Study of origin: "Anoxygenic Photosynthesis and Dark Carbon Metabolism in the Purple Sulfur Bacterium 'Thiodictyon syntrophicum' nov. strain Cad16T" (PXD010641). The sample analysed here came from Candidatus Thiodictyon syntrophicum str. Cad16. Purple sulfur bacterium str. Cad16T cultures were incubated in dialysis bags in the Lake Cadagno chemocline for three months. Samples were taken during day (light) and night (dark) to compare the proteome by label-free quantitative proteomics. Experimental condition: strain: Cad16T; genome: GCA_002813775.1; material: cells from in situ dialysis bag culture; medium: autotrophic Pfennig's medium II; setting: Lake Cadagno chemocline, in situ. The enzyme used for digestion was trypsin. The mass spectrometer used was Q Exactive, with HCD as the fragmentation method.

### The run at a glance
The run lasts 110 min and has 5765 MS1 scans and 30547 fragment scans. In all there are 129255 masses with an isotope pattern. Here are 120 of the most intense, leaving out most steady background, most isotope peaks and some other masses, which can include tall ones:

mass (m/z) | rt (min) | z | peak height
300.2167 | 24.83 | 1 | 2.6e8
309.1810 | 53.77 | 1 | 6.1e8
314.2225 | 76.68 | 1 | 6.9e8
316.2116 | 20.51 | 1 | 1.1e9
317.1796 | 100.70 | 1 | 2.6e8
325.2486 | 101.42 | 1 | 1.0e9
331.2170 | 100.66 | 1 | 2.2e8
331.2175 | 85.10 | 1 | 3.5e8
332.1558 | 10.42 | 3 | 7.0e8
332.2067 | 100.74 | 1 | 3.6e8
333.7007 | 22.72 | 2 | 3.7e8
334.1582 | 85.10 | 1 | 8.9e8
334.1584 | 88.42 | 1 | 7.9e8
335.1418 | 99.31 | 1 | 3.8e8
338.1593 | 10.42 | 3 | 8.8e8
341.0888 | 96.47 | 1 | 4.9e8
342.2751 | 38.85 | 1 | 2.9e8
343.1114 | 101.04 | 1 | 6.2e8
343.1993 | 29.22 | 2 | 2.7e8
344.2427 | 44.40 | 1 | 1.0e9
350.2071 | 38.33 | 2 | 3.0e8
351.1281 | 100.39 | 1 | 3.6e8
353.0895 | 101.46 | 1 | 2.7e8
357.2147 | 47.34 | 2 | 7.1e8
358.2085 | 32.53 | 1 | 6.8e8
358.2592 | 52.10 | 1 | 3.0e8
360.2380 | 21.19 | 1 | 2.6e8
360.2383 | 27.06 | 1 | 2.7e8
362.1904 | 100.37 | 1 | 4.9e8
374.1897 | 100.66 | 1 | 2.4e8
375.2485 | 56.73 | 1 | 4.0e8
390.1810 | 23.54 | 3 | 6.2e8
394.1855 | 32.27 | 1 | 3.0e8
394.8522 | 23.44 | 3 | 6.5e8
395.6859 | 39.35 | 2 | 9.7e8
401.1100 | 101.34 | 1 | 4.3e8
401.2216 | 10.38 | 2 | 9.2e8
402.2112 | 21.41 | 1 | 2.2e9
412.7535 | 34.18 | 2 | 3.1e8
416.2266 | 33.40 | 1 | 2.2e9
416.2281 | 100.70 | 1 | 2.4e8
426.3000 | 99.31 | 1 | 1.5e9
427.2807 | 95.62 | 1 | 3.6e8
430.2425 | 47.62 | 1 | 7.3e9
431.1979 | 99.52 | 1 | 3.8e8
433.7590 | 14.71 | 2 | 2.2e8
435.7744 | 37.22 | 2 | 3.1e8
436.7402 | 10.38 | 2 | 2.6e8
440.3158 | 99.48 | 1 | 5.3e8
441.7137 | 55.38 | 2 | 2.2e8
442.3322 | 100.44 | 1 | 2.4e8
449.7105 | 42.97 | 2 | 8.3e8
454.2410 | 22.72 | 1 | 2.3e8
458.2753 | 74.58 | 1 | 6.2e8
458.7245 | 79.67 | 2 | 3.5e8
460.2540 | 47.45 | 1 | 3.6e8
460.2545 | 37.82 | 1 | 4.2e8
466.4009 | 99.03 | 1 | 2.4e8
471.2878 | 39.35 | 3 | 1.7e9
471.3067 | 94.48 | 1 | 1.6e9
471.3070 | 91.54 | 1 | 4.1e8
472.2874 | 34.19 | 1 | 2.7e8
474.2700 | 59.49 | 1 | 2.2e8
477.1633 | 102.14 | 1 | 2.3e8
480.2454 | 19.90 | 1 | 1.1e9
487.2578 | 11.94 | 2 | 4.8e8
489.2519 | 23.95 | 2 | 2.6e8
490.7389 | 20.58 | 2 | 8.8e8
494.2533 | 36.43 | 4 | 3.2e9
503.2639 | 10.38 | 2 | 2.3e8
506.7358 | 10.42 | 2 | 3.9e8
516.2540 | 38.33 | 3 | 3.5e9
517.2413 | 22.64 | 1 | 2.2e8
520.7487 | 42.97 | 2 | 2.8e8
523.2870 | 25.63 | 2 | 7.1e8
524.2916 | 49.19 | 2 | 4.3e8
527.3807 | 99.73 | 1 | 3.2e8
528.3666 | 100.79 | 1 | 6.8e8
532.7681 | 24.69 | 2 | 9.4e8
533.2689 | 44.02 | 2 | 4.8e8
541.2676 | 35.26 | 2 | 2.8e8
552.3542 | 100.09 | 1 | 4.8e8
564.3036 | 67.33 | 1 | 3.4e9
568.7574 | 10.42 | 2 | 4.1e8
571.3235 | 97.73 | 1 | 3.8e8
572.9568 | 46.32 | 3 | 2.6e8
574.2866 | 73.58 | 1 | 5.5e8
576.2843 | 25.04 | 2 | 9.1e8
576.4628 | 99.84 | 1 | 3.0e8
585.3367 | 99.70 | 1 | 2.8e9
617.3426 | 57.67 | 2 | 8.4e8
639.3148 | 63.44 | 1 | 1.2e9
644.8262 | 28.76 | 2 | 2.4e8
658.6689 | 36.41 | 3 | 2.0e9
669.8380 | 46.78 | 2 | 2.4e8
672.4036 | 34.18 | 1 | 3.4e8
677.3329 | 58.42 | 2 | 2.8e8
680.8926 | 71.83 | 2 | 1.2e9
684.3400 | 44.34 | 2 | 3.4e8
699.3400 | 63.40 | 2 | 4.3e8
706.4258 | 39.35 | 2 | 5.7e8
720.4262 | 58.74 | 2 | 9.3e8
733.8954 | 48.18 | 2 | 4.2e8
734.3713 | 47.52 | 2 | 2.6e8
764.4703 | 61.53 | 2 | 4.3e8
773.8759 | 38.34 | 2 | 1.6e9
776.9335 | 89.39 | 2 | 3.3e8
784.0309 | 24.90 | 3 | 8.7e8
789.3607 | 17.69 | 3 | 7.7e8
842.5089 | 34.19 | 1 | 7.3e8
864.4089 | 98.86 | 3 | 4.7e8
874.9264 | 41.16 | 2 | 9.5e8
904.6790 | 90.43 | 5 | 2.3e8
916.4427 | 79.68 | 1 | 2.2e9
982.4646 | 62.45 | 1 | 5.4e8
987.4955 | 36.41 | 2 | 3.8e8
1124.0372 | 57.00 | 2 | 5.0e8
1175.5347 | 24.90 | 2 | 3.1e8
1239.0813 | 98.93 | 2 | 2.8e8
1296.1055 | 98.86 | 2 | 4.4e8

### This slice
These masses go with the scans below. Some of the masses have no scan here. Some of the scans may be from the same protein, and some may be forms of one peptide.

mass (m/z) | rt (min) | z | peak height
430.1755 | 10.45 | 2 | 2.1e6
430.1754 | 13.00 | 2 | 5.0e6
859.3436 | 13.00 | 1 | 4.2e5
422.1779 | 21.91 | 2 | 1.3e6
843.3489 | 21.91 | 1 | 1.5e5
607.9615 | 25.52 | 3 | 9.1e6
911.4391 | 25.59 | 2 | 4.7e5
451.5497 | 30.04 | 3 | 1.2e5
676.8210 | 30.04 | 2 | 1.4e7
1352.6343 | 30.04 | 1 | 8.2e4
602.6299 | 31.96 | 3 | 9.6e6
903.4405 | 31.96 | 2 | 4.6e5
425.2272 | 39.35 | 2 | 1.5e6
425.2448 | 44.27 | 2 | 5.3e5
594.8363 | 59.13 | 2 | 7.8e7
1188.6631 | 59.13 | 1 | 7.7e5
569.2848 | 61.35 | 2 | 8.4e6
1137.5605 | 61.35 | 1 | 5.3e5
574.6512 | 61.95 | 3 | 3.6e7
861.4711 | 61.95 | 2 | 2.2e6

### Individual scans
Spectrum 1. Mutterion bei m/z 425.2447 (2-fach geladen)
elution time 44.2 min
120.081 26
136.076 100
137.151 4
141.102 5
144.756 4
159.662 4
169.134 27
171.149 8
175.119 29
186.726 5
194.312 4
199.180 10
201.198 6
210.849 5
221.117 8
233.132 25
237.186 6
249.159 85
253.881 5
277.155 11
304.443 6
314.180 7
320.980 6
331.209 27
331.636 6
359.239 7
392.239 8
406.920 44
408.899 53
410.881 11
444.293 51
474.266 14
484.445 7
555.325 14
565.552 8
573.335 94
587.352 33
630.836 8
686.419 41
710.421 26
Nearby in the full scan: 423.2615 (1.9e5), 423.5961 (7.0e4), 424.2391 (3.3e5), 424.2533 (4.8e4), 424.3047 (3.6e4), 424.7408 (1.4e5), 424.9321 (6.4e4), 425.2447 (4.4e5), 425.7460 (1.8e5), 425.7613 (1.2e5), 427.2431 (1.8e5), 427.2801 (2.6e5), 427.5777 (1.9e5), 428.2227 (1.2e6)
Peptide: YLELGVR
Reliability: near certain, 99%
Could also be: none
Source protein: Aspartokinase (THSYN_27800, A0A2K8UFN9, Candidatus Thiodictyon)
Ion assignments:
120.081 26 [?]
136.076 100 [imm. Y]
137.151 4 [?]
141.102 5 [?]
144.756 4 [?]
159.662 4 [?]
169.134 27 [?]
171.149 8 [?]
175.119 29 [y1]
186.726 5 [?]
194.312 4 [?]
199.180 10 [?]
201.198 6 [?]
210.849 5 [?]
221.117 8 [?]
233.132 25 [?]
237.186 6 [?]
249.159 85 [a2]
253.881 5 [?]
277.155 11 [b2]
304.443 6 [?]
314.180 7 [y3-NH3]
320.980 6 [?]
331.209 27 [y3]
331.636 6 [?]
359.239 7 [?]
392.239 8 [?]
406.920 44 [?]
408.899 53 [?]
410.881 11 [?]
444.293 51 [y4]
474.266 14 [?]
484.445 7 [?]
555.325 14 [y5-H2O]
565.552 8 [?]
573.335 94 [y5]
587.352 33 [?]
630.836 8 [?]
686.419 41 [y6]
710.421 26 [?]

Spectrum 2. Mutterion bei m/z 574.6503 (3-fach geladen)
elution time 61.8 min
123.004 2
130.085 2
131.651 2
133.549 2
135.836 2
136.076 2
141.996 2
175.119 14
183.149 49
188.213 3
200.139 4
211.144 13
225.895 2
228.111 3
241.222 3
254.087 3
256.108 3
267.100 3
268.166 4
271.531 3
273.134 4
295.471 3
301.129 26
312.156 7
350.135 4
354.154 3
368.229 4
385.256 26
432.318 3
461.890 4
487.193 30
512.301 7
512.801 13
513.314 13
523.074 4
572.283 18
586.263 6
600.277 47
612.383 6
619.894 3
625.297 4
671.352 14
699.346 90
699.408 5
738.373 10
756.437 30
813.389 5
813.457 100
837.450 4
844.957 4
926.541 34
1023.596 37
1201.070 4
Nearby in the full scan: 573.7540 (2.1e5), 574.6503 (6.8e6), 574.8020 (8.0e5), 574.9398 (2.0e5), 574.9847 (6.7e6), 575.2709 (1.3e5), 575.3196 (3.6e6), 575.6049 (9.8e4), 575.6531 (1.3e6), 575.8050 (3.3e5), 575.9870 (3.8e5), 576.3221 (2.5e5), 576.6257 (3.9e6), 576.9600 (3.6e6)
Peptide: HYADIVPLGGSVQPLR
Reliability: near certain, 99%
Could also be: none
Source protein: Adenylyl-sulfate reductase subunit beta (THSYN_16395, A0A2K8U9W0, Candidatus Thiodictyon)
Ion assignments:
123.004 2 [?]
130.085 2 [?]
131.651 2 [?]
133.549 2 [?]
135.836 2 [?]
136.076 2 [imm. Y]
141.996 2 [?]
175.119 14 [y1]
183.149 49 [int(PL-CO)]
188.213 3 [?]
200.139 4 [?]
211.144 13 [int(PL)]
225.895 2 [?]
228.111 3 [?]
241.222 3 [?]
254.087 3 [?]
256.108 3 [?]
267.100 3 [?]
268.166 4 [int(PLG)]
271.531 3 [?]
273.134 4 [a2]
295.471 3 [?]
301.129 26 [b2]
312.156 7 [?]
350.135 4 [int(YAD)]
354.154 3 [b3-H2O]
368.229 4 [y3-NH3]
385.256 26 [y3]
432.318 3 [?]
461.890 4 [?]
487.193 30 [b4]
512.301 7 [y10^2+]
512.801 13 [?]
513.314 13 [y4]
523.074 4 [?]
572.283 18 [a5]
586.263 6 [?]
600.277 47 [b5]
612.383 6 [y5]
619.894 3 [?]
625.297 4 [?]
671.352 14 [a6]
699.346 90 [b6]
699.408 5 [y6]
738.373 10 [?]
756.437 30 [y7]
813.389 5 [?]
813.457 100 [y8]
837.450 4 [?]
844.957 4 [?]
926.541 34 [y9]
1023.596 37 [y10]
1201.070 4 [?]

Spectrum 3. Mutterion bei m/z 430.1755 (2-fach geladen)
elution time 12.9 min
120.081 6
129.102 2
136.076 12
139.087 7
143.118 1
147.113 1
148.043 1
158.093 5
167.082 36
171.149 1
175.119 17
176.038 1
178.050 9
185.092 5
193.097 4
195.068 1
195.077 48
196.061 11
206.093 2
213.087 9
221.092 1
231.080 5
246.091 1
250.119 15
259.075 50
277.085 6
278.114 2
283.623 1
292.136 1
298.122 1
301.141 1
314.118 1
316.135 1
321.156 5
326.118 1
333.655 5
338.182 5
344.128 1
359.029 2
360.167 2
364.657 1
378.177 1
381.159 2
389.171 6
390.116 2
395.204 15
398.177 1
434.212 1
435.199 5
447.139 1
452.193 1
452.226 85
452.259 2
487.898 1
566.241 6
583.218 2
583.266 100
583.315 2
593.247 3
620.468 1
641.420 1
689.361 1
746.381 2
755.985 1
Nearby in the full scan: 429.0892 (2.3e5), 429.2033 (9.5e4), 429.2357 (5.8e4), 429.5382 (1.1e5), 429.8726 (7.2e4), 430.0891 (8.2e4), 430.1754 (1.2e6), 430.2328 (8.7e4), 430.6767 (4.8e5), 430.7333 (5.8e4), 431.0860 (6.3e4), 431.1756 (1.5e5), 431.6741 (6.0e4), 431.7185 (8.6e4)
Peptide: EM(+15.99)MGGYR
Reliability: near certain, 99%
Could also be: none
Source protein: Adenylyl-sulfate reductase subunit beta (THSYN_16395, A0A2K8U9W0, Candidatus Thiodictyon)
Ion assignments:
120.081 6 [?]
129.102 2 [?]
136.076 12 [imm. Y]
139.087 7 [?]
143.118 1 [?]
147.113 1 [?]
148.043 1 [?]
158.093 5 [y1-NH3]
167.082 36 [?]
171.149 1 [?]
175.119 17 [y1]
176.038 1 [?]
178.050 9 [?]
185.092 5 [?]
193.097 4 [int(GY-CO)]
195.068 1 [?]
195.077 48 [?]
196.061 11 [?]
206.093 2 [?]
213.087 9 [b2-CH4SO]
221.092 1 [int(GY)]
231.080 5 [?]
246.091 1 [int(MGG)]
250.119 15 [?]
259.075 50 [b2-H2O]
277.085 6 [b2]
278.114 2 [int(GGY)]
283.623 1 [y5-NH3^2+]
292.136 1 [y5^2+]
298.122 1 [?]
301.141 1 [?]
314.118 1 [?]
316.135 1 [?]
321.156 5 [y2-NH3]
326.118 1 [?]
333.655 5 [?]
338.182 5 [y2]
344.128 1 [b3-CH4SO]
359.029 2 [?]
360.167 2 [?]
364.657 1 [?]
378.177 1 [y3-NH3]
381.159 2 [?]
389.171 6 [?]
390.116 2 [b3-H2O]
395.204 15 [y3]
398.177 1 [p-CH4SO^2+]
434.212 1 [y4-H2O]
435.199 5 [y4-NH3]
447.139 1 [b4-H2O]
452.193 1 [?]
452.226 85 [y4]
452.259 2 [?]
487.898 1 [?]
566.241 6 [y5-NH3]
583.218 2 [?]
583.266 100 [y5]
583.315 2 [?]
593.247 3 [?]
620.468 1 [?]
641.420 1 [?]
689.361 1 [?]
746.381 2 [?]
755.985 1 [?]

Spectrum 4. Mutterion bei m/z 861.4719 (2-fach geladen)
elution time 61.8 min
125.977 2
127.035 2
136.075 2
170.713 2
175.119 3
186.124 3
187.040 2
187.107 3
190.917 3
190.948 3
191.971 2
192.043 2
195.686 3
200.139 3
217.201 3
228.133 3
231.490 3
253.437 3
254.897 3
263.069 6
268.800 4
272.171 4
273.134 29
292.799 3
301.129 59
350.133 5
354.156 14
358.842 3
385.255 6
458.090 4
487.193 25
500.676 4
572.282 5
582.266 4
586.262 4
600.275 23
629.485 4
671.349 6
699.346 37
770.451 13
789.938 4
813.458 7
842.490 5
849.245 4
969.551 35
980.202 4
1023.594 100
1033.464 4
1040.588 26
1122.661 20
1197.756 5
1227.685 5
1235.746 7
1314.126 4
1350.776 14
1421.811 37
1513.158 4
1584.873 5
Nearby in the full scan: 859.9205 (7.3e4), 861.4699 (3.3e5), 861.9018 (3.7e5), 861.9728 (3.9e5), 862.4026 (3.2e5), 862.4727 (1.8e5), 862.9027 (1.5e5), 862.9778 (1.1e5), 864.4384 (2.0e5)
Same neutral mass as scan 2, at another charge and at about the same time. Recurring here: scan 2's b2, b4, b5, b6, y1, y3, y8 and y10.
Peptide: HYADIVPLGGSVQPLR
Reliability: near certain, 99%
Could also be: none
Source protein: Adenylyl-sulfate reductase subunit beta (THSYN_16395, A0A2K8U9W0, Candidatus Thiodictyon)
Ion assignments:
125.977 2 [?]
127.035 2 [?]
136.075 2 [imm. Y]
170.713 2 [?]
175.119 3 [y1]
186.124 3 [?]
187.040 2 [?]
187.107 3 [int(SV)]
190.917 3 [?]
190.948 3 [?]
191.971 2 [?]
192.043 2 [?]
195.686 3 [?]
200.139 3 [int(VQ-CO)]
217.201 3 [?]
228.133 3 [int(VQ)]
231.490 3 [?]
253.437 3 [?]
254.897 3 [?]
263.069 6 [?]
268.800 4 [?]
272.171 4 [?]
273.134 29 [a2]
292.799 3 [?]
301.129 59 [b2]
350.133 5 [int(YAD)]
354.156 14 [b3-H2O]
358.842 3 [?]
385.255 6 [y3]
458.090 4 [?]
487.193 25 [b4]
500.676 4 [?]
572.282 5 [a5]
582.266 4 [b5-H2O]
586.262 4 [?]
600.275 23 [b5]
629.485 4 [?]
671.349 6 [a6]
699.346 37 [b6]
770.451 13 [?]
789.938 4 [?]
813.458 7 [y8]
842.490 5 [?]
849.245 4 [?]
969.551 35 [?]
980.202 4 [?]
1023.594 100 [y10]
1033.464 4 [?]
1040.588 26 [?]
1122.661 20 [y11]
1197.756 5 [?]
1227.685 5 [?]
1235.746 7 [y12]
1314.126 4 [?]
1350.776 14 [y13]
1421.811 37 [y14]
1513.158 4 [?]
1584.873 5 [y15]

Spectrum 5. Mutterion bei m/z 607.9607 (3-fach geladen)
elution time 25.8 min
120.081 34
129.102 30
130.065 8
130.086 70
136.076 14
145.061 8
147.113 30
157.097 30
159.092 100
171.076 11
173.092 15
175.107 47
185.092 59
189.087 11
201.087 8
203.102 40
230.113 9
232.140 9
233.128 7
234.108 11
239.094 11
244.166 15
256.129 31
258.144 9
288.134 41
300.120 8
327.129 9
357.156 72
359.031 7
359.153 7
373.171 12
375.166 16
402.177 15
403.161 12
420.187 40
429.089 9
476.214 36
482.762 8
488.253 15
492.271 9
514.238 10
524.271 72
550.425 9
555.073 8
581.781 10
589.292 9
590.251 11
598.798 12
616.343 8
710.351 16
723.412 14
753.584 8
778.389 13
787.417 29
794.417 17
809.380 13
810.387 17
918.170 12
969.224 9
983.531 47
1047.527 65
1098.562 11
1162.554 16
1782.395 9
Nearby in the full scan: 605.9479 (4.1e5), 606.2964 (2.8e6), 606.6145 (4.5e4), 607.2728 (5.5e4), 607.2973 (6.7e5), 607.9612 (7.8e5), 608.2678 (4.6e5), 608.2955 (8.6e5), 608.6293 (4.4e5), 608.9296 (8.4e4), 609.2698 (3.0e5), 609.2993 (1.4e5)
Peptide: TTAEGSIDPYGNKPM(+15.99)PK
Reliability: near certain, 99%
Could also be: none
Source protein: Adenylyl-sulfate reductase subunit beta (THSYN_16395, A0A2K8U9W0, Candidatus Thiodictyon)
Ion assignments:
120.081 34 [?]
129.102 30 [y1-H2O]
130.065 8 [?]
130.086 70 [y1-NH3]
136.076 14 [imm. Y]
145.061 8 [int(GS)]
147.113 30 [y1]
157.097 30 [?]
159.092 100 [?]
171.076 11 [?]
173.092 15 [int(TA)]
175.107 47 [a2]
185.092 59 [b2-H2O]
189.087 11 [?]
201.087 8 [int(AE)]
203.102 40 [b2]
230.113 9 [?]
232.140 9 [?]
233.128 7 [?]
234.108 11 [?]
239.094 11 [?]
244.166 15 [y2]
256.129 31 [b3-H2O]
258.144 9 [int(GSI)]
288.134 41 [?]
300.120 8 [?]
327.129 9 [?]
357.156 72 [?]
359.031 7 [?]
359.153 7 [int(TAEG)]
373.171 12 [int(GSID)]
375.166 16 [?]
402.177 15 [?]
403.161 12 [?]
420.187 40 [?]
429.089 9 [?]
476.214 36 [?]
482.762 8 [?]
488.253 15 [y4]
492.271 9 [y9-CH4SO^2+]
514.238 10 [?]
524.271 72 [y9^2+]
550.425 9 [?]
555.073 8 [?]
581.781 10 [y10^2+]
589.292 9 [?]
590.251 11 [?]
598.798 12 [?]
616.343 8 [y5]
710.351 16 [y13^2+]
723.412 14 [y7-CH4SO]
753.584 8 [?]
778.389 13 [y15-CH4SO^2+]
787.417 29 [y7]
794.417 17 [?]
809.380 13 [?]
810.387 17 [y15^2+]
918.170 12 [?]
969.224 9 [?]
983.531 47 [y9-CH4SO]
1047.527 65 [y9]
1098.562 11 [y10-CH4SO]
1162.554 16 [y10]
1782.395 9 [?]

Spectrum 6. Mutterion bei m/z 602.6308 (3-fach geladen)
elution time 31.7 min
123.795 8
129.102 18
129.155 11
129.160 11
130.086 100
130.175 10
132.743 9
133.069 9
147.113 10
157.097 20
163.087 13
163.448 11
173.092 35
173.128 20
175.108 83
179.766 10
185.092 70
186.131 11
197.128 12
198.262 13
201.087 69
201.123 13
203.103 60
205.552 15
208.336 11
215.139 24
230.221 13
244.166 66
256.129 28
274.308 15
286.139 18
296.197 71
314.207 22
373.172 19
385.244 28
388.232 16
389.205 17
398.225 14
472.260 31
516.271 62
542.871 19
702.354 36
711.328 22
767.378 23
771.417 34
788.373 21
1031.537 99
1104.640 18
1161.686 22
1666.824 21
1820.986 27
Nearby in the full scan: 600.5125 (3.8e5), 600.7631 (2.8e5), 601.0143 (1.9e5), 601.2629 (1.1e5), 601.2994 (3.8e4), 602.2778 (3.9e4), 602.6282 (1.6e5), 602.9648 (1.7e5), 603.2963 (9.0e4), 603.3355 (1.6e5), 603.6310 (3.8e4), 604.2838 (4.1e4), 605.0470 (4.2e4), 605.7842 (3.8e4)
Compared with scan 5, this peptide measures about 15.99 Da lighter. The peaks in common include that scan's b2, y1 and y2. Moved by the same mass, divided by the ion's charge: that scan's y4 to 472.26, y7 to 771.42, y9 to 1031.54, y9^2+ to 516.27, y13^2+ to 702.35.
Peptide: TTAEGSIDPYGNKPMPK
Reliability: very likely, 90%
Could also be: none
Source protein: Adenylyl-sulfate reductase subunit beta (THSYN_16395, A0A2K8U9W0, Candidatus Thiodictyon)
Ion assignments:
123.795 8 [?]
129.102 18 [y1-H2O]
129.155 11 [?]
129.160 11 [?]
130.086 100 [y1-NH3]
130.175 10 [?]
132.743 9 [?]
133.069 9 [?]
147.113 10 [y1]
157.097 20 [?]
163.087 13 [?]
163.448 11 [?]
173.092 35 [int(TA)]
173.128 20 [int(SI-CO)]
175.108 83 [a2]
179.766 10 [?]
185.092 70 [b2-H2O]
186.131 11 [?]
197.128 12 [?]
198.262 13 [?]
201.087 69 [int(AE)]
201.123 13 [int(SI)]
203.103 60 [b2]
205.552 15 [?]
208.336 11 [?]
215.139 24 [?]
230.221 13 [?]
244.166 66 [y2]
256.129 28 [b3-H2O]
274.308 15 [?]
286.139 18 [?]
296.197 71 [?]
314.207 22 [?]
373.172 19 [int(GSID)]
385.244 28 [?]
388.232 16 [?]
389.205 17 [?]
398.225 14 [?]
472.260 31 [y4]
516.271 62 [y9^2+]
542.871 19 [?]
702.354 36 [y13^2+]
711.328 22 [?]
767.378 23 [?]
771.417 34 [y7]
788.373 21 [?]
1031.537 99 [y9]
1104.640 18 [?]
1161.686 22 [?]
1666.824 21 [?]
1820.986 27 [?]

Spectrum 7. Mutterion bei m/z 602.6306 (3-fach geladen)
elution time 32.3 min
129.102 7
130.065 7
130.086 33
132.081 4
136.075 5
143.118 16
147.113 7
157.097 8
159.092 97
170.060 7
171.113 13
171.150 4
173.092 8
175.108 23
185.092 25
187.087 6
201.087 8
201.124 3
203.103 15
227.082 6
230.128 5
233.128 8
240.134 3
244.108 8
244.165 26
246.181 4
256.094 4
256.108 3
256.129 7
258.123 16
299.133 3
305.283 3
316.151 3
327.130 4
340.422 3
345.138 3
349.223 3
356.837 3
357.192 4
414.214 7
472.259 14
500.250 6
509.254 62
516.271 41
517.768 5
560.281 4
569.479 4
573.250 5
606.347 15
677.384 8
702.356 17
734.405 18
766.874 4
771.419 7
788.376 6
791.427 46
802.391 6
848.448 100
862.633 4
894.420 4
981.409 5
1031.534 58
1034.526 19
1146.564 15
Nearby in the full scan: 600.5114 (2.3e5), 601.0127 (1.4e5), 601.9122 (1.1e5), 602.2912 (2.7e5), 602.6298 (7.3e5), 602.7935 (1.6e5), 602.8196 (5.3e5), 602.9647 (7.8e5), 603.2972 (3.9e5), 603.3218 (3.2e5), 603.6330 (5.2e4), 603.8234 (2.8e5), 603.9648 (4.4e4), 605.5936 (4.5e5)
Same precursor as scan 6. The peaks in common include scan 6's b2, y1, y2, y4, y7, y9, y9^2+ and y13^2+.
Peptide: TTAEGSIDPYGNKPMPK
Reliability: near certain, 99%
Could also be: none
Source protein: Adenylyl-sulfate reductase subunit beta (THSYN_16395, A0A2K8U9W0, Candidatus Thiodictyon)
Ion assignments:
129.102 7 [y1-H2O]
130.065 7 [?]
130.086 33 [y1-NH3]
132.081 4 [?]
136.075 5 [imm. Y]
143.118 16 [?]
147.113 7 [y1]
157.097 8 [?]
159.092 97 [?]
170.060 7 [?]
171.113 13 [?]
171.150 4 [?]
173.092 8 [?]
175.108 23 [a2]
185.092 25 [b2-H2O]
187.087 6 [?]
201.087 8 [?]
201.124 3 [?]
203.103 15 [b2]
227.082 6 [?]
230.128 5 [?]
233.128 8 [?]
240.134 3 [?]
244.108 8 [?]
244.165 26 [y2]
246.181 4 [?]
256.094 4 [?]
256.108 3 [?]
256.129 7 [b3-H2O]
258.123 16 [?]
299.133 3 [?]
305.283 3 [?]
316.151 3 [int(SID)]
327.130 4 [?]
340.422 3 [?]
345.138 3 [int(AEGS)]
349.223 3 [?]
356.837 3 [?]
357.192 4 [?]
414.214 7 [?]
472.259 14 [y4]
500.250 6 [?]
509.254 62 [?]
516.271 41 [y9^2+]
517.768 5 [?]
560.281 4 [int(PYGNK)]
569.479 4 [?]
573.250 5 [?]
606.347 15 [?]
677.384 8 [?]
702.356 17 [y13^2+]
734.405 18 [?]
766.874 4 [y14^2+]
771.419 7 [y7]
788.376 6 [?]
791.427 46 [?]
802.391 6 [y15^2+]
848.448 100 [?]
862.633 4 [?]
894.420 4 [?]
981.409 5 [?]
1031.534 58 [y9]
1034.526 19 [?]
1146.564 15 [y10]

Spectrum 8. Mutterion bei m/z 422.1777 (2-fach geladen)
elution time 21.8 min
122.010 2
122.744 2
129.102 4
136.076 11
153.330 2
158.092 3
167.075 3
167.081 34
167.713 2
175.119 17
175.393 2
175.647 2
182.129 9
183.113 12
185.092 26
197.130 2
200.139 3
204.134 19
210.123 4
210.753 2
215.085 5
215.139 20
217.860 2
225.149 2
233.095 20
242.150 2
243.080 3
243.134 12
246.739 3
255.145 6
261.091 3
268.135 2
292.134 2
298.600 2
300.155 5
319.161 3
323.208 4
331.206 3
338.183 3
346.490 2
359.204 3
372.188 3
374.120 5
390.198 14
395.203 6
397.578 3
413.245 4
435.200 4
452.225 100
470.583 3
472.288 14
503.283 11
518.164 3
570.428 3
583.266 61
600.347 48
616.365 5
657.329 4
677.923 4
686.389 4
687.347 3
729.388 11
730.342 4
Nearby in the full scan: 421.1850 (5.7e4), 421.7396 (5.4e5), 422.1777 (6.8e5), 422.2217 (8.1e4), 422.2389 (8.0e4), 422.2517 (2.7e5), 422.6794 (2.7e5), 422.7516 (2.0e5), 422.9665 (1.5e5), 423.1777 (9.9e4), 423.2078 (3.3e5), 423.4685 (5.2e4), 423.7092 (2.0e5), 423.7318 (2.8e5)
Compared with scan 3, the neutral mass is about 16.00 Da lighter. Shared peaks include scan 3's y1, y2, y3, y4, y5 and y5^2+. Moved by the same mass: scan 3's b2 to 261.09.
Peptide: EMMGGYR
Reliability: near certain, 99%
Could also be: none
Source protein: Adenylyl-sulfate reductase subunit beta (THSYN_16395, A0A2K8U9W0, Candidatus Thiodictyon)
Ion assignments:
122.010 2 [?]
122.744 2 [?]
129.102 4 [?]
136.076 11 [imm. Y]
153.330 2 [?]
158.092 3 [y1-NH3]
167.075 3 [?]
167.081 34 [?]
167.713 2 [?]
175.119 17 [y1]
175.393 2 [?]
175.647 2 [?]
182.129 9 [?]
183.113 12 [?]
185.092 26 [?]
197.130 2 [?]
200.139 3 [?]
204.134 19 [?]
210.123 4 [?]
210.753 2 [?]
215.085 5 [?]
215.139 20 [?]
217.860 2 [?]
225.149 2 [?]
233.095 20 [a2]
242.150 2 [?]
243.080 3 [b2-H2O]
243.134 12 [?]
246.739 3 [?]
255.145 6 [?]
261.091 3 [b2]
268.135 2 [?]
292.134 2 [y5^2+]
298.600 2 [?]
300.155 5 [?]
319.161 3 [?]
323.208 4 [?]
331.206 3 [?]
338.183 3 [y2]
346.490 2 [?]
359.204 3 [?]
372.188 3 [?]
374.120 5 [b3-H2O]
390.198 14 [?]
395.203 6 [y3]
397.578 3 [?]
413.245 4 [?]
435.200 4 [y4-NH3]
452.225 100 [y4]
470.583 3 [?]
472.288 14 [?]
503.283 11 [?]
518.164 3 [?]
570.428 3 [?]
583.266 61 [y5]
600.347 48 [?]
616.365 5 [?]
657.329 4 [?]
677.923 4 [?]
686.389 4 [?]
687.347 3 [?]
729.388 11 [?]
730.342 4 [?]

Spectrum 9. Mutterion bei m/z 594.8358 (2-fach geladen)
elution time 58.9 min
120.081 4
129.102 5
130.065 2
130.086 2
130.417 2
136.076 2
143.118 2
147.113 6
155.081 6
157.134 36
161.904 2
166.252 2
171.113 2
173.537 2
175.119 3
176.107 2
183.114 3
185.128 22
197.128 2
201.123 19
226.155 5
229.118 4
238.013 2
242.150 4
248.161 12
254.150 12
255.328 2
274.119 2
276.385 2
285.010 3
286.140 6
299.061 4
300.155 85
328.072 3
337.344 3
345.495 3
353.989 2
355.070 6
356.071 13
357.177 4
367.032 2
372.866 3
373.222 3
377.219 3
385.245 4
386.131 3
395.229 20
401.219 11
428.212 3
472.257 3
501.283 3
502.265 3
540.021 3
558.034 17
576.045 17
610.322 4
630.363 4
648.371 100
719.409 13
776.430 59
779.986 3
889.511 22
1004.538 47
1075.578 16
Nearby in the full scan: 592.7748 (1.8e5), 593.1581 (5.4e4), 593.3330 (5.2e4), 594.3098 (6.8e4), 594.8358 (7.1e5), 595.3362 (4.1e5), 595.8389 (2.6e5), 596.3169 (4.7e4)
Peptide: IADLGAPGVFTK
Reliability: near certain, 99%
Could also be: none
Source protein: Adenylyl-sulfate reductase subunit beta (THSYN_16395, A0A2K8U9W0, Candidatus Thiodictyon)
Ion assignments:
120.081 4 [imm. F]
129.102 5 [y1-H2O]
130.065 2 [?]
130.086 2 [y1-NH3]
130.417 2 [?]
136.076 2 [?]
143.118 2 [int(LG-CO)]
147.113 6 [y1]
155.081 6 [int(PG)]
157.134 36 [a2]
161.904 2 [?]
166.252 2 [?]
171.113 2 [int(LG)]
173.537 2 [?]
175.119 3 [?]
176.107 2 [?]
183.114 3 [?]
185.128 22 [b2]
197.128 2 [?]
201.123 19 [int(DL-CO)]
226.155 5 [?]
229.118 4 [int(DL)]
238.013 2 [?]
242.150 4 [int(LGA)]
248.161 12 [y2]
254.150 12 [int(PGV)]
255.328 2 [?]
274.119 2 [?]
276.385 2 [?]
285.010 3 [?]
286.140 6 [int(DLG)]
299.061 4 [?]
300.155 85 [b3]
328.072 3 [?]
337.344 3 [?]
345.495 3 [?]
353.989 2 [?]
355.070 6 [?]
356.071 13 [?]
357.177 4 [int(ADLG)]
367.032 2 [?]
372.866 3 [?]
373.222 3 [?]
377.219 3 [y3-H2O]
385.245 4 [?]
386.131 3 [?]
395.229 20 [y3]
401.219 11 [int(PGVF)]
428.212 3 [?]
472.257 3 [?]
501.283 3 [?]
502.265 3 [int(PGVFT)]
540.021 3 [?]
558.034 17 [?]
576.045 17 [?]
610.322 4 [?]
630.363 4 [y6-H2O]
648.371 100 [y6]
719.409 13 [y7]
776.430 59 [y8]
779.986 3 [?]
889.511 22 [y9]
1004.538 47 [y10]
1075.578 16 [y11]

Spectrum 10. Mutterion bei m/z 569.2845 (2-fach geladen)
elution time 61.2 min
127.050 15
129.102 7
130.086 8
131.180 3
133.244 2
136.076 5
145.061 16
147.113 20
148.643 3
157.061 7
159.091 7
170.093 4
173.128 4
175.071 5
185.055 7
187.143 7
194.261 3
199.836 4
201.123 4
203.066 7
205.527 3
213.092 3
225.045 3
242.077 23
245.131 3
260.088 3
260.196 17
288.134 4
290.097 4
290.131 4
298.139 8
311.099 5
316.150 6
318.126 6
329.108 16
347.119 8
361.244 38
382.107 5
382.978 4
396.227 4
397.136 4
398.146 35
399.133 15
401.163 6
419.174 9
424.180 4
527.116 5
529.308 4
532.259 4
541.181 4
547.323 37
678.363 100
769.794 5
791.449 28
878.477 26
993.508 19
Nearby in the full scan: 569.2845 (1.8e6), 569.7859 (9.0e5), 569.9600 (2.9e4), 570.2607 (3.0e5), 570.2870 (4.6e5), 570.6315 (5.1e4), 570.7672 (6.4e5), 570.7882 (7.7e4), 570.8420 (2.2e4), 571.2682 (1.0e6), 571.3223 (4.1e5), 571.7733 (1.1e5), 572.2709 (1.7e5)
Peptide: GSDSIMWTIK
Reliability: near certain, 99%
Could also be: none
Source protein: Adenylyl-sulfate reductase subunit beta (THSYN_16395, A0A2K8U9W0, Candidatus Thiodictyon)
Ion assignments:
127.050 15 [b2-H2O]
129.102 7 [y1-H2O]
130.086 8 [y1-NH3]
131.180 3 [?]
133.244 2 [?]
136.076 5 [?]
145.061 16 [b2]
147.113 20 [y1]
148.643 3 [?]
157.061 7 [?]
159.091 7 [imm. W]
170.093 4 [?]
173.128 4 [int(SI-CO)]
175.071 5 [int(SD-CO)]
185.055 7 [int(SD-H2O)]
187.143 7 [?]
194.261 3 [?]
199.836 4 [?]
201.123 4 [int(SI)]
203.066 7 [int(SD)]
205.527 3 [?]
213.092 3 [?]
225.045 3 [?]
242.077 23 [b3-H2O]
245.131 3 [int(IM)]
260.088 3 [b3]
260.196 17 [y2]
288.134 4 [int(WT)]
290.097 4 [int(SDS)]
290.131 4 [int(MW-CO)]
298.139 8 [int(DSI-H2O)]
311.099 5 [?]
316.150 6 [int(DSI)]
318.126 6 [int(MW)]
329.108 16 [b4-H2O]
347.119 8 [b4]
361.244 38 [y3]
382.107 5 [?]
382.978 4 [?]
396.227 4 [y6^2+]
397.136 4 [?]
398.146 35 [?]
399.133 15 [?]
401.163 6 [int(MWT-H2O)]
419.174 9 [int(MWT)]
424.180 4 [?]
527.116 5 [?]
529.308 4 [y4-H2O]
532.259 4 [y9-NH3^2+]
541.181 4 [?]
547.323 37 [y4]
678.363 100 [y5]
769.794 5 [?]
791.449 28 [y6]
878.477 26 [y7]
993.508 19 [y8]

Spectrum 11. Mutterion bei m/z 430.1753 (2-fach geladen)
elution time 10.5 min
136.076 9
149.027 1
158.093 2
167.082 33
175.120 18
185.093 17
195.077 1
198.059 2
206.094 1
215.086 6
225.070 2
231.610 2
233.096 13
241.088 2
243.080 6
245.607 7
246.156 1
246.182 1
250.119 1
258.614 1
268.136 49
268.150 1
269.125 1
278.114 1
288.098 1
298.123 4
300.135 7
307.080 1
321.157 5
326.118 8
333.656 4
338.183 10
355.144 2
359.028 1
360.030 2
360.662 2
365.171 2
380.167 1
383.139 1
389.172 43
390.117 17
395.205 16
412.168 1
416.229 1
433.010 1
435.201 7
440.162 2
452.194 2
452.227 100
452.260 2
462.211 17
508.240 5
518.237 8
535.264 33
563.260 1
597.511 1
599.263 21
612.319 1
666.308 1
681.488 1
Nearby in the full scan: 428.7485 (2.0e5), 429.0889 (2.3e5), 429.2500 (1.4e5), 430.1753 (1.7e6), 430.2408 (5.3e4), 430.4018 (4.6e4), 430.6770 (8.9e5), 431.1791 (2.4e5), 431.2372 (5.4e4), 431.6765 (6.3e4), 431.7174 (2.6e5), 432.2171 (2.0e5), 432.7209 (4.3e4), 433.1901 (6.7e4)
The same precursor as scan 3, but 2 min earlier. A modification may sit on another residue here, which would move the fragments between the two sites. Shared peaks include scan 3's y1, y2, y3 and y4.
Peptide: EMM(+15.99)GGYR
Reliability: near certain, 99%
Could also be: none
Source protein: Adenylyl-sulfate reductase subunit beta (THSYN_16395, A0A2K8U9W0, Candidatus Thiodictyon)
Ion assignments:
136.076 9 [imm. Y]
149.027 1 [?]
158.093 2 [y1-NH3]
167.082 33 [?]
175.120 18 [y1]
185.093 17 [?]
195.077 1 [?]
198.059 2 [?]
206.094 1 [?]
215.086 6 [?]
225.070 2 [?]
231.610 2 [?]
233.096 13 [a2]
241.088 2 [?]
243.080 6 [b2-H2O]
245.607 7 [?]
246.156 1 [?]
246.182 1 [?]
250.119 1 [?]
258.614 1 [?]
268.136 49 [y5-CH4SO^2+]
268.150 1 [?]
269.125 1 [?]
278.114 1 [int(GGY)]
288.098 1 [?]
298.123 4 [?]
300.135 7 [y5^2+]
307.080 1 [?]
321.157 5 [y2-NH3]
326.118 8 [?]
333.656 4 [?]
338.183 10 [y2]
355.144 2 [?]
359.028 1 [?]
360.030 2 [?]
360.662 2 [?]
365.171 2 [?]
380.167 1 [?]
383.139 1 [?]
389.172 43 [?]
390.117 17 [b3-H2O]
395.205 16 [y3]
412.168 1 [?]
416.229 1 [?]
433.010 1 [?]
435.201 7 [y4-NH3]
440.162 2 [?]
452.194 2 [?]
452.227 100 [y4]
452.260 2 [?]
462.211 17 [?]
508.240 5 [?]
518.237 8 [?]
535.264 33 [y5-CH4SO]
563.260 1 [?]
597.511 1 [?]
599.263 21 [y5]
612.319 1 [?]
666.308 1 [y6-CH4SO]
681.488 1 [?]

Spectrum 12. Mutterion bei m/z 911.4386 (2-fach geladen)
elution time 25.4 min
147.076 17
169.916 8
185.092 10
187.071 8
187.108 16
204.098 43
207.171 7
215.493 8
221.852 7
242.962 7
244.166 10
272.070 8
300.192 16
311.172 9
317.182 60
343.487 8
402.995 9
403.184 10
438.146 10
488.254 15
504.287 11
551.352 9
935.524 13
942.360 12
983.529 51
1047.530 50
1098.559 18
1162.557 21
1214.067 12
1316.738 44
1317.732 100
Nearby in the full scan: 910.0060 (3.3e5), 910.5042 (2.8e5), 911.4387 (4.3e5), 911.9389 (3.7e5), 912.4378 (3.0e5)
Same neutral mass as scan 5, in a different charge state and at about the same time. The peaks in common include that scan's y2, y4, y9 and y10.
Peptide: TTAEGSIDPYGNKPM(+15.99)PK
Reliability: very likely, 90%
Could also be: none
Source protein: Adenylyl-sulfate reductase subunit beta (THSYN_16395, A0A2K8U9W0, Candidatus Thiodictyon)
Ion assignments:
147.076 17 [?]
169.916 8 [?]
185.092 10 [b2-H2O]
187.071 8 [?]
187.108 16 [?]
204.098 43 [?]
207.171 7 [?]
215.493 8 [?]
221.852 7 [?]
242.962 7 [?]
244.166 10 [y2]
272.070 8 [?]
300.192 16 [?]
311.172 9 [?]
317.182 60 [?]
343.487 8 [?]
402.995 9 [?]
403.184 10 [b4]
438.146 10 [?]
488.254 15 [y4]
504.287 11 [?]
551.352 9 [?]
935.524 13 [?]
942.360 12 [?]
983.529 51 [y9-CH4SO]
1047.530 50 [y9]
1098.559 18 [y10-CH4SO]
1162.557 21 [y10]
1214.067 12 [?]
1316.738 44 [?]
1317.732 100 [?]

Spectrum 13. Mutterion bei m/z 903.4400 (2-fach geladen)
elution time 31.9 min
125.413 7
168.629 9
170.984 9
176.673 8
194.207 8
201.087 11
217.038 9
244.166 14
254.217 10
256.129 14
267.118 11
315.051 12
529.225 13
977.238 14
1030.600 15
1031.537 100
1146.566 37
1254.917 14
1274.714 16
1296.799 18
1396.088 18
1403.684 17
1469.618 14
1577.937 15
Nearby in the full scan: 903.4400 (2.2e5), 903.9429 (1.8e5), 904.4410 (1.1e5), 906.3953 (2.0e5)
The same neutral mass as scan 7, at another charge and at about the same time. Shared peaks include scan 7's y2, y9 and y10.
Peptide: TTAEGSIDPYGNKPMPK
Reliability: very likely, 90%
Could also be: none
Source protein: Adenylyl-sulfate reductase subunit beta (THSYN_16395, A0A2K8U9W0, Candidatus Thiodictyon)
Ion assignments:
125.413 7 [?]
168.629 9 [?]
170.984 9 [?]
176.673 8 [?]
194.207 8 [?]
201.087 11 [int(AE)]
217.038 9 [?]
244.166 14 [y2]
254.217 10 [?]
256.129 14 [b3-H2O]
267.118 11 [?]
315.051 12 [?]
529.225 13 [b6-H2O]
977.238 14 [?]
1030.600 15 [?]
1031.537 100 [y9]
1146.566 37 [y10]
1254.917 14 [?]
1274.714 16 [?]
1296.799 18 [?]
1396.088 18 [?]
1403.684 17 [y13]
1469.618 14 [?]
1577.937 15 [?]

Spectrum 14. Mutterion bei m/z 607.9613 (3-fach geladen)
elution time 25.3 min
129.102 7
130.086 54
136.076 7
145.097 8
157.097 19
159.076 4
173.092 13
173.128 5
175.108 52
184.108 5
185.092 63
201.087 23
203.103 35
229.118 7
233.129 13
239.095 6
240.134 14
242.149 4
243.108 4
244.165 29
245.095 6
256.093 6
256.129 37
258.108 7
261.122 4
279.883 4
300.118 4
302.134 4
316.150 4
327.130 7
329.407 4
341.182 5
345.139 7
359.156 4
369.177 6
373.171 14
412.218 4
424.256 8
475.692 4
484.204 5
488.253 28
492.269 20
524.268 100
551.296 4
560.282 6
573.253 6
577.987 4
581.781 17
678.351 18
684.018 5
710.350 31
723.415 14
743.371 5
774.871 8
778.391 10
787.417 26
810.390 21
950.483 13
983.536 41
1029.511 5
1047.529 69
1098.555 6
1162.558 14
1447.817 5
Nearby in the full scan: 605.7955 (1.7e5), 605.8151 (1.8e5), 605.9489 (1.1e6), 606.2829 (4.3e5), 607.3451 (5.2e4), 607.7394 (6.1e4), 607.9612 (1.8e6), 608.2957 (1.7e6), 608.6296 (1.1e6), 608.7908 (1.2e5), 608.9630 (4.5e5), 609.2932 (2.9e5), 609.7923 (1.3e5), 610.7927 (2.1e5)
The same neutral mass as scan 12, in a different charge state and at about the same time. The peaks in common include scan 12's y2, y4, y9 and y10.
Peptide: TTAEGSIDPYGNKPM(+15.99)PK
Reliability: near certain, 99%
Could also be: none
Source protein: Adenylyl-sulfate reductase subunit beta (THSYN_16395, A0A2K8U9W0, Candidatus Thiodictyon)
Ion assignments:
129.102 7 [y1-H2O]
130.086 54 [y1-NH3]
136.076 7 [imm. Y]
145.097 8 [int(TA-CO)]
157.097 19 [?]
159.076 4 [?]
173.092 13 [int(TA)]
173.128 5 [?]
175.108 52 [a2]
184.108 5 [?]
185.092 63 [b2-H2O]
201.087 23 [int(AE)]
203.103 35 [b2]
229.118 7 [int(ID)]
233.129 13 [int(PY-CO)]
239.095 6 [?]
240.134 14 [?]
242.149 4 [?]
243.108 4 [?]
244.165 29 [y2]
245.095 6 [int(PM(+15.99))]
256.093 6 [?]
256.129 37 [b3-H2O]
258.108 7 [int(AEG)]
261.122 4 [int(PY)]
279.883 4 [?]
300.118 4 [?]
302.134 4 [int(TAE)]
316.150 4 [int(SID)]
327.130 7 [?]
329.407 4 [?]
341.182 5 [?]
345.139 7 [int(AEGS)]
359.156 4 [int(TAEG)]
369.177 6 [?]
373.171 14 [int(GSID)]
412.218 4 [?]
424.256 8 [y4-CH4SO]
475.692 4 [?]
484.204 5 [?]
488.253 28 [y4]
492.269 20 [y9-CH4SO^2+]
524.268 100 [y9^2+]
551.296 4 [?]
560.282 6 [int(PYGNK)]
573.253 6 [?]
577.987 4 [?]
581.781 17 [y10^2+]
678.351 18 [y13-CH4SO^2+]
684.018 5 [?]
710.350 31 [y13^2+]
723.415 14 [y7-CH4SO]
743.371 5 [?]
774.871 8 [y14^2+]
778.391 10 [y15-CH4SO^2+]
787.417 26 [y7]
810.390 21 [y15^2+]
950.483 13 [y8]
983.536 41 [y9-CH4SO]
1029.511 5 [?]
1047.529 69 [y9]
1098.555 6 [y10-CH4SO]
1162.558 14 [y10]
1447.817 5 [?]

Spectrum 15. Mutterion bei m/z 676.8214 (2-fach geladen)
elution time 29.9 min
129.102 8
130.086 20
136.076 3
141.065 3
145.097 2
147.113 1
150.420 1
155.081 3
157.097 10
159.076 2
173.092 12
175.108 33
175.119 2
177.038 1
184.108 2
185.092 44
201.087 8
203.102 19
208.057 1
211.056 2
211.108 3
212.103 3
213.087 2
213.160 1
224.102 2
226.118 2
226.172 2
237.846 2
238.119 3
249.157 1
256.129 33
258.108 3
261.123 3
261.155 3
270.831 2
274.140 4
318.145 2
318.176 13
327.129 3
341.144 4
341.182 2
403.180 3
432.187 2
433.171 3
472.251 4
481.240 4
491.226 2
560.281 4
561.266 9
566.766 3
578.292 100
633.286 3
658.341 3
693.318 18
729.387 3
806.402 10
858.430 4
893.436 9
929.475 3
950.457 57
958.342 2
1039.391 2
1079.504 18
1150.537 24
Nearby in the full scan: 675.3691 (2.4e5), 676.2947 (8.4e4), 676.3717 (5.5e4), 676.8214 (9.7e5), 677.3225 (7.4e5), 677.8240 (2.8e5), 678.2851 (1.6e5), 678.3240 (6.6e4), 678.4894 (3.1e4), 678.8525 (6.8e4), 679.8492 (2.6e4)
Relative to scan 13, this peptide measures about 453.24 Da lighter. Moved by the same mass: that scan's y9 to 578.29 (y5 here), y10 to 693.32 (y6 here), y13 to 950.46 (y9 here).
Peptide: TTAEGSIDPYGNK
Reliability: near certain, 99%
Could also be: none
Source protein: Adenylyl-sulfate reductase subunit beta (THSYN_16395, A0A2K8U9W0, Candidatus Thiodictyon)
Ion assignments:
129.102 8 [y1-H2O]
130.086 20 [y1-NH3]
136.076 3 [imm. Y]
141.065 3 [?]
145.097 2 [int(TA-CO)]
147.113 1 [y1]
150.420 1 [?]
155.081 3 [int(TA-H2O)]
157.097 10 [?]
159.076 2 [?]
173.092 12 [int(TA)]
175.108 33 [a2]
175.119 2 [?]
177.038 1 [?]
184.108 2 [?]
185.092 44 [b2-H2O]
201.087 8 [int(AE)]
203.102 19 [b2]
208.057 1 [?]
211.056 2 [?]
211.108 3 [?]
212.103 3 [?]
213.087 2 [int(DP)]
213.160 1 [?]
224.102 2 [?]
226.118 2 [?]
226.172 2 [?]
237.846 2 [?]
238.119 3 [?]
249.157 1 [?]
256.129 33 [b3-H2O]
258.108 3 [int(AEG)]
261.123 3 [int(PY)]
261.155 3 [y2]
270.831 2 [?]
274.140 4 [b3]
318.145 2 [int(PYG)]
318.176 13 [y3]
327.129 3 [?]
341.144 4 [?]
341.182 2 [?]
403.180 3 [b4]
432.187 2 [int(PYGN)]
433.171 3 [int(DPYG)]
472.251 4 [?]
481.240 4 [y4]
491.226 2 [?]
560.281 4 [?]
561.266 9 [y5-NH3]
566.766 3 [y11-H2O^2+]
578.292 100 [y5]
633.286 3 [?]
658.341 3 [?]
693.318 18 [y6]
729.387 3 [?]
806.402 10 [y7]
858.430 4 [?]
893.436 9 [y8]
929.475 3 [?]
950.457 57 [y9]
958.342 2 [?]
1039.391 2 [?]
1079.504 18 [y10]
1150.537 24 [y11]

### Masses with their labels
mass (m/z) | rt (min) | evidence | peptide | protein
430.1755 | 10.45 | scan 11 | EMM(+15.99)GGYR | Adenylyl-sulfate reductase subunit beta (A0A2K8U9W0)
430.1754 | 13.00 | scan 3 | EM(+15.99)MGGYR | Adenylyl-sulfate reductase subunit beta (A0A2K8U9W0)
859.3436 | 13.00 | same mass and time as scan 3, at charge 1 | EM(+15.99)MGGYR | Adenylyl-sulfate reductase subunit beta (A0A2K8U9W0)
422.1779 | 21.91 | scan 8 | EMMGGYR | Adenylyl-sulfate reductase subunit beta (A0A2K8U9W0)
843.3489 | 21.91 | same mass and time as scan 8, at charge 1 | EMMGGYR | Adenylyl-sulfate reductase subunit beta (A0A2K8U9W0)
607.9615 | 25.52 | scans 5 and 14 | TTAEGSIDPYGNKPM(+15.99)PK | Adenylyl-sulfate reductase subunit beta (A0A2K8U9W0)
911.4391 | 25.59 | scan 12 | TTAEGSIDPYGNKPM(+15.99)PK | Adenylyl-sulfate reductase subunit beta (A0A2K8U9W0)
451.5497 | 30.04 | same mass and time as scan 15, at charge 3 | TTAEGSIDPYGNK | Adenylyl-sulfate reductase subunit beta (A0A2K8U9W0)
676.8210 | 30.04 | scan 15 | TTAEGSIDPYGNK | Adenylyl-sulfate reductase subunit beta (A0A2K8U9W0)
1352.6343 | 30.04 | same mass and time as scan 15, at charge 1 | TTAEGSIDPYGNK | Adenylyl-sulfate reductase subunit beta (A0A2K8U9W0)
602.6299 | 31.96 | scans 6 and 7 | TTAEGSIDPYGNKPMPK | Adenylyl-sulfate reductase subunit beta (A0A2K8U9W0)
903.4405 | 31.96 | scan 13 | TTAEGSIDPYGNKPMPK | Adenylyl-sulfate reductase subunit beta (A0A2K8U9W0)
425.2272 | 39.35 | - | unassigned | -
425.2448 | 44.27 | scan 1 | YLELGVR | Aspartokinase (A0A2K8UFN9)
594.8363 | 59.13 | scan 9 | IADLGAPGVFTK | Adenylyl-sulfate reductase subunit beta (A0A2K8U9W0)
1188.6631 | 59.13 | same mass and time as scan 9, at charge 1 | IADLGAPGVFTK | Adenylyl-sulfate reductase subunit beta (A0A2K8U9W0)
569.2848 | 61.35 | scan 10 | GSDSIMWTIK | Adenylyl-sulfate reductase subunit beta (A0A2K8U9W0)
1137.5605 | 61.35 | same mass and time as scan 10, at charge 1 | GSDSIMWTIK | Adenylyl-sulfate reductase subunit beta (A0A2K8U9W0)
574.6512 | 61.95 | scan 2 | HYADIVPLGGSVQPLR | Adenylyl-sulfate reductase subunit beta (A0A2K8U9W0)
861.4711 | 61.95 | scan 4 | HYADIVPLGGSVQPLR | Adenylyl-sulfate reductase subunit beta (A0A2K8U9W0)

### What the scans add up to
- Scans 2, 3, 4, 5, 6, 7, 8, 9, 10, 11, 12, 13, 14 and 15: 6 peptides of Adenylyl-sulfate reductase subunit beta (THSYN_16395, A0A2K8U9W0, Candidatus Thiodictyon). These scans cover residues 72-97 and 112-147 of its 157 residues.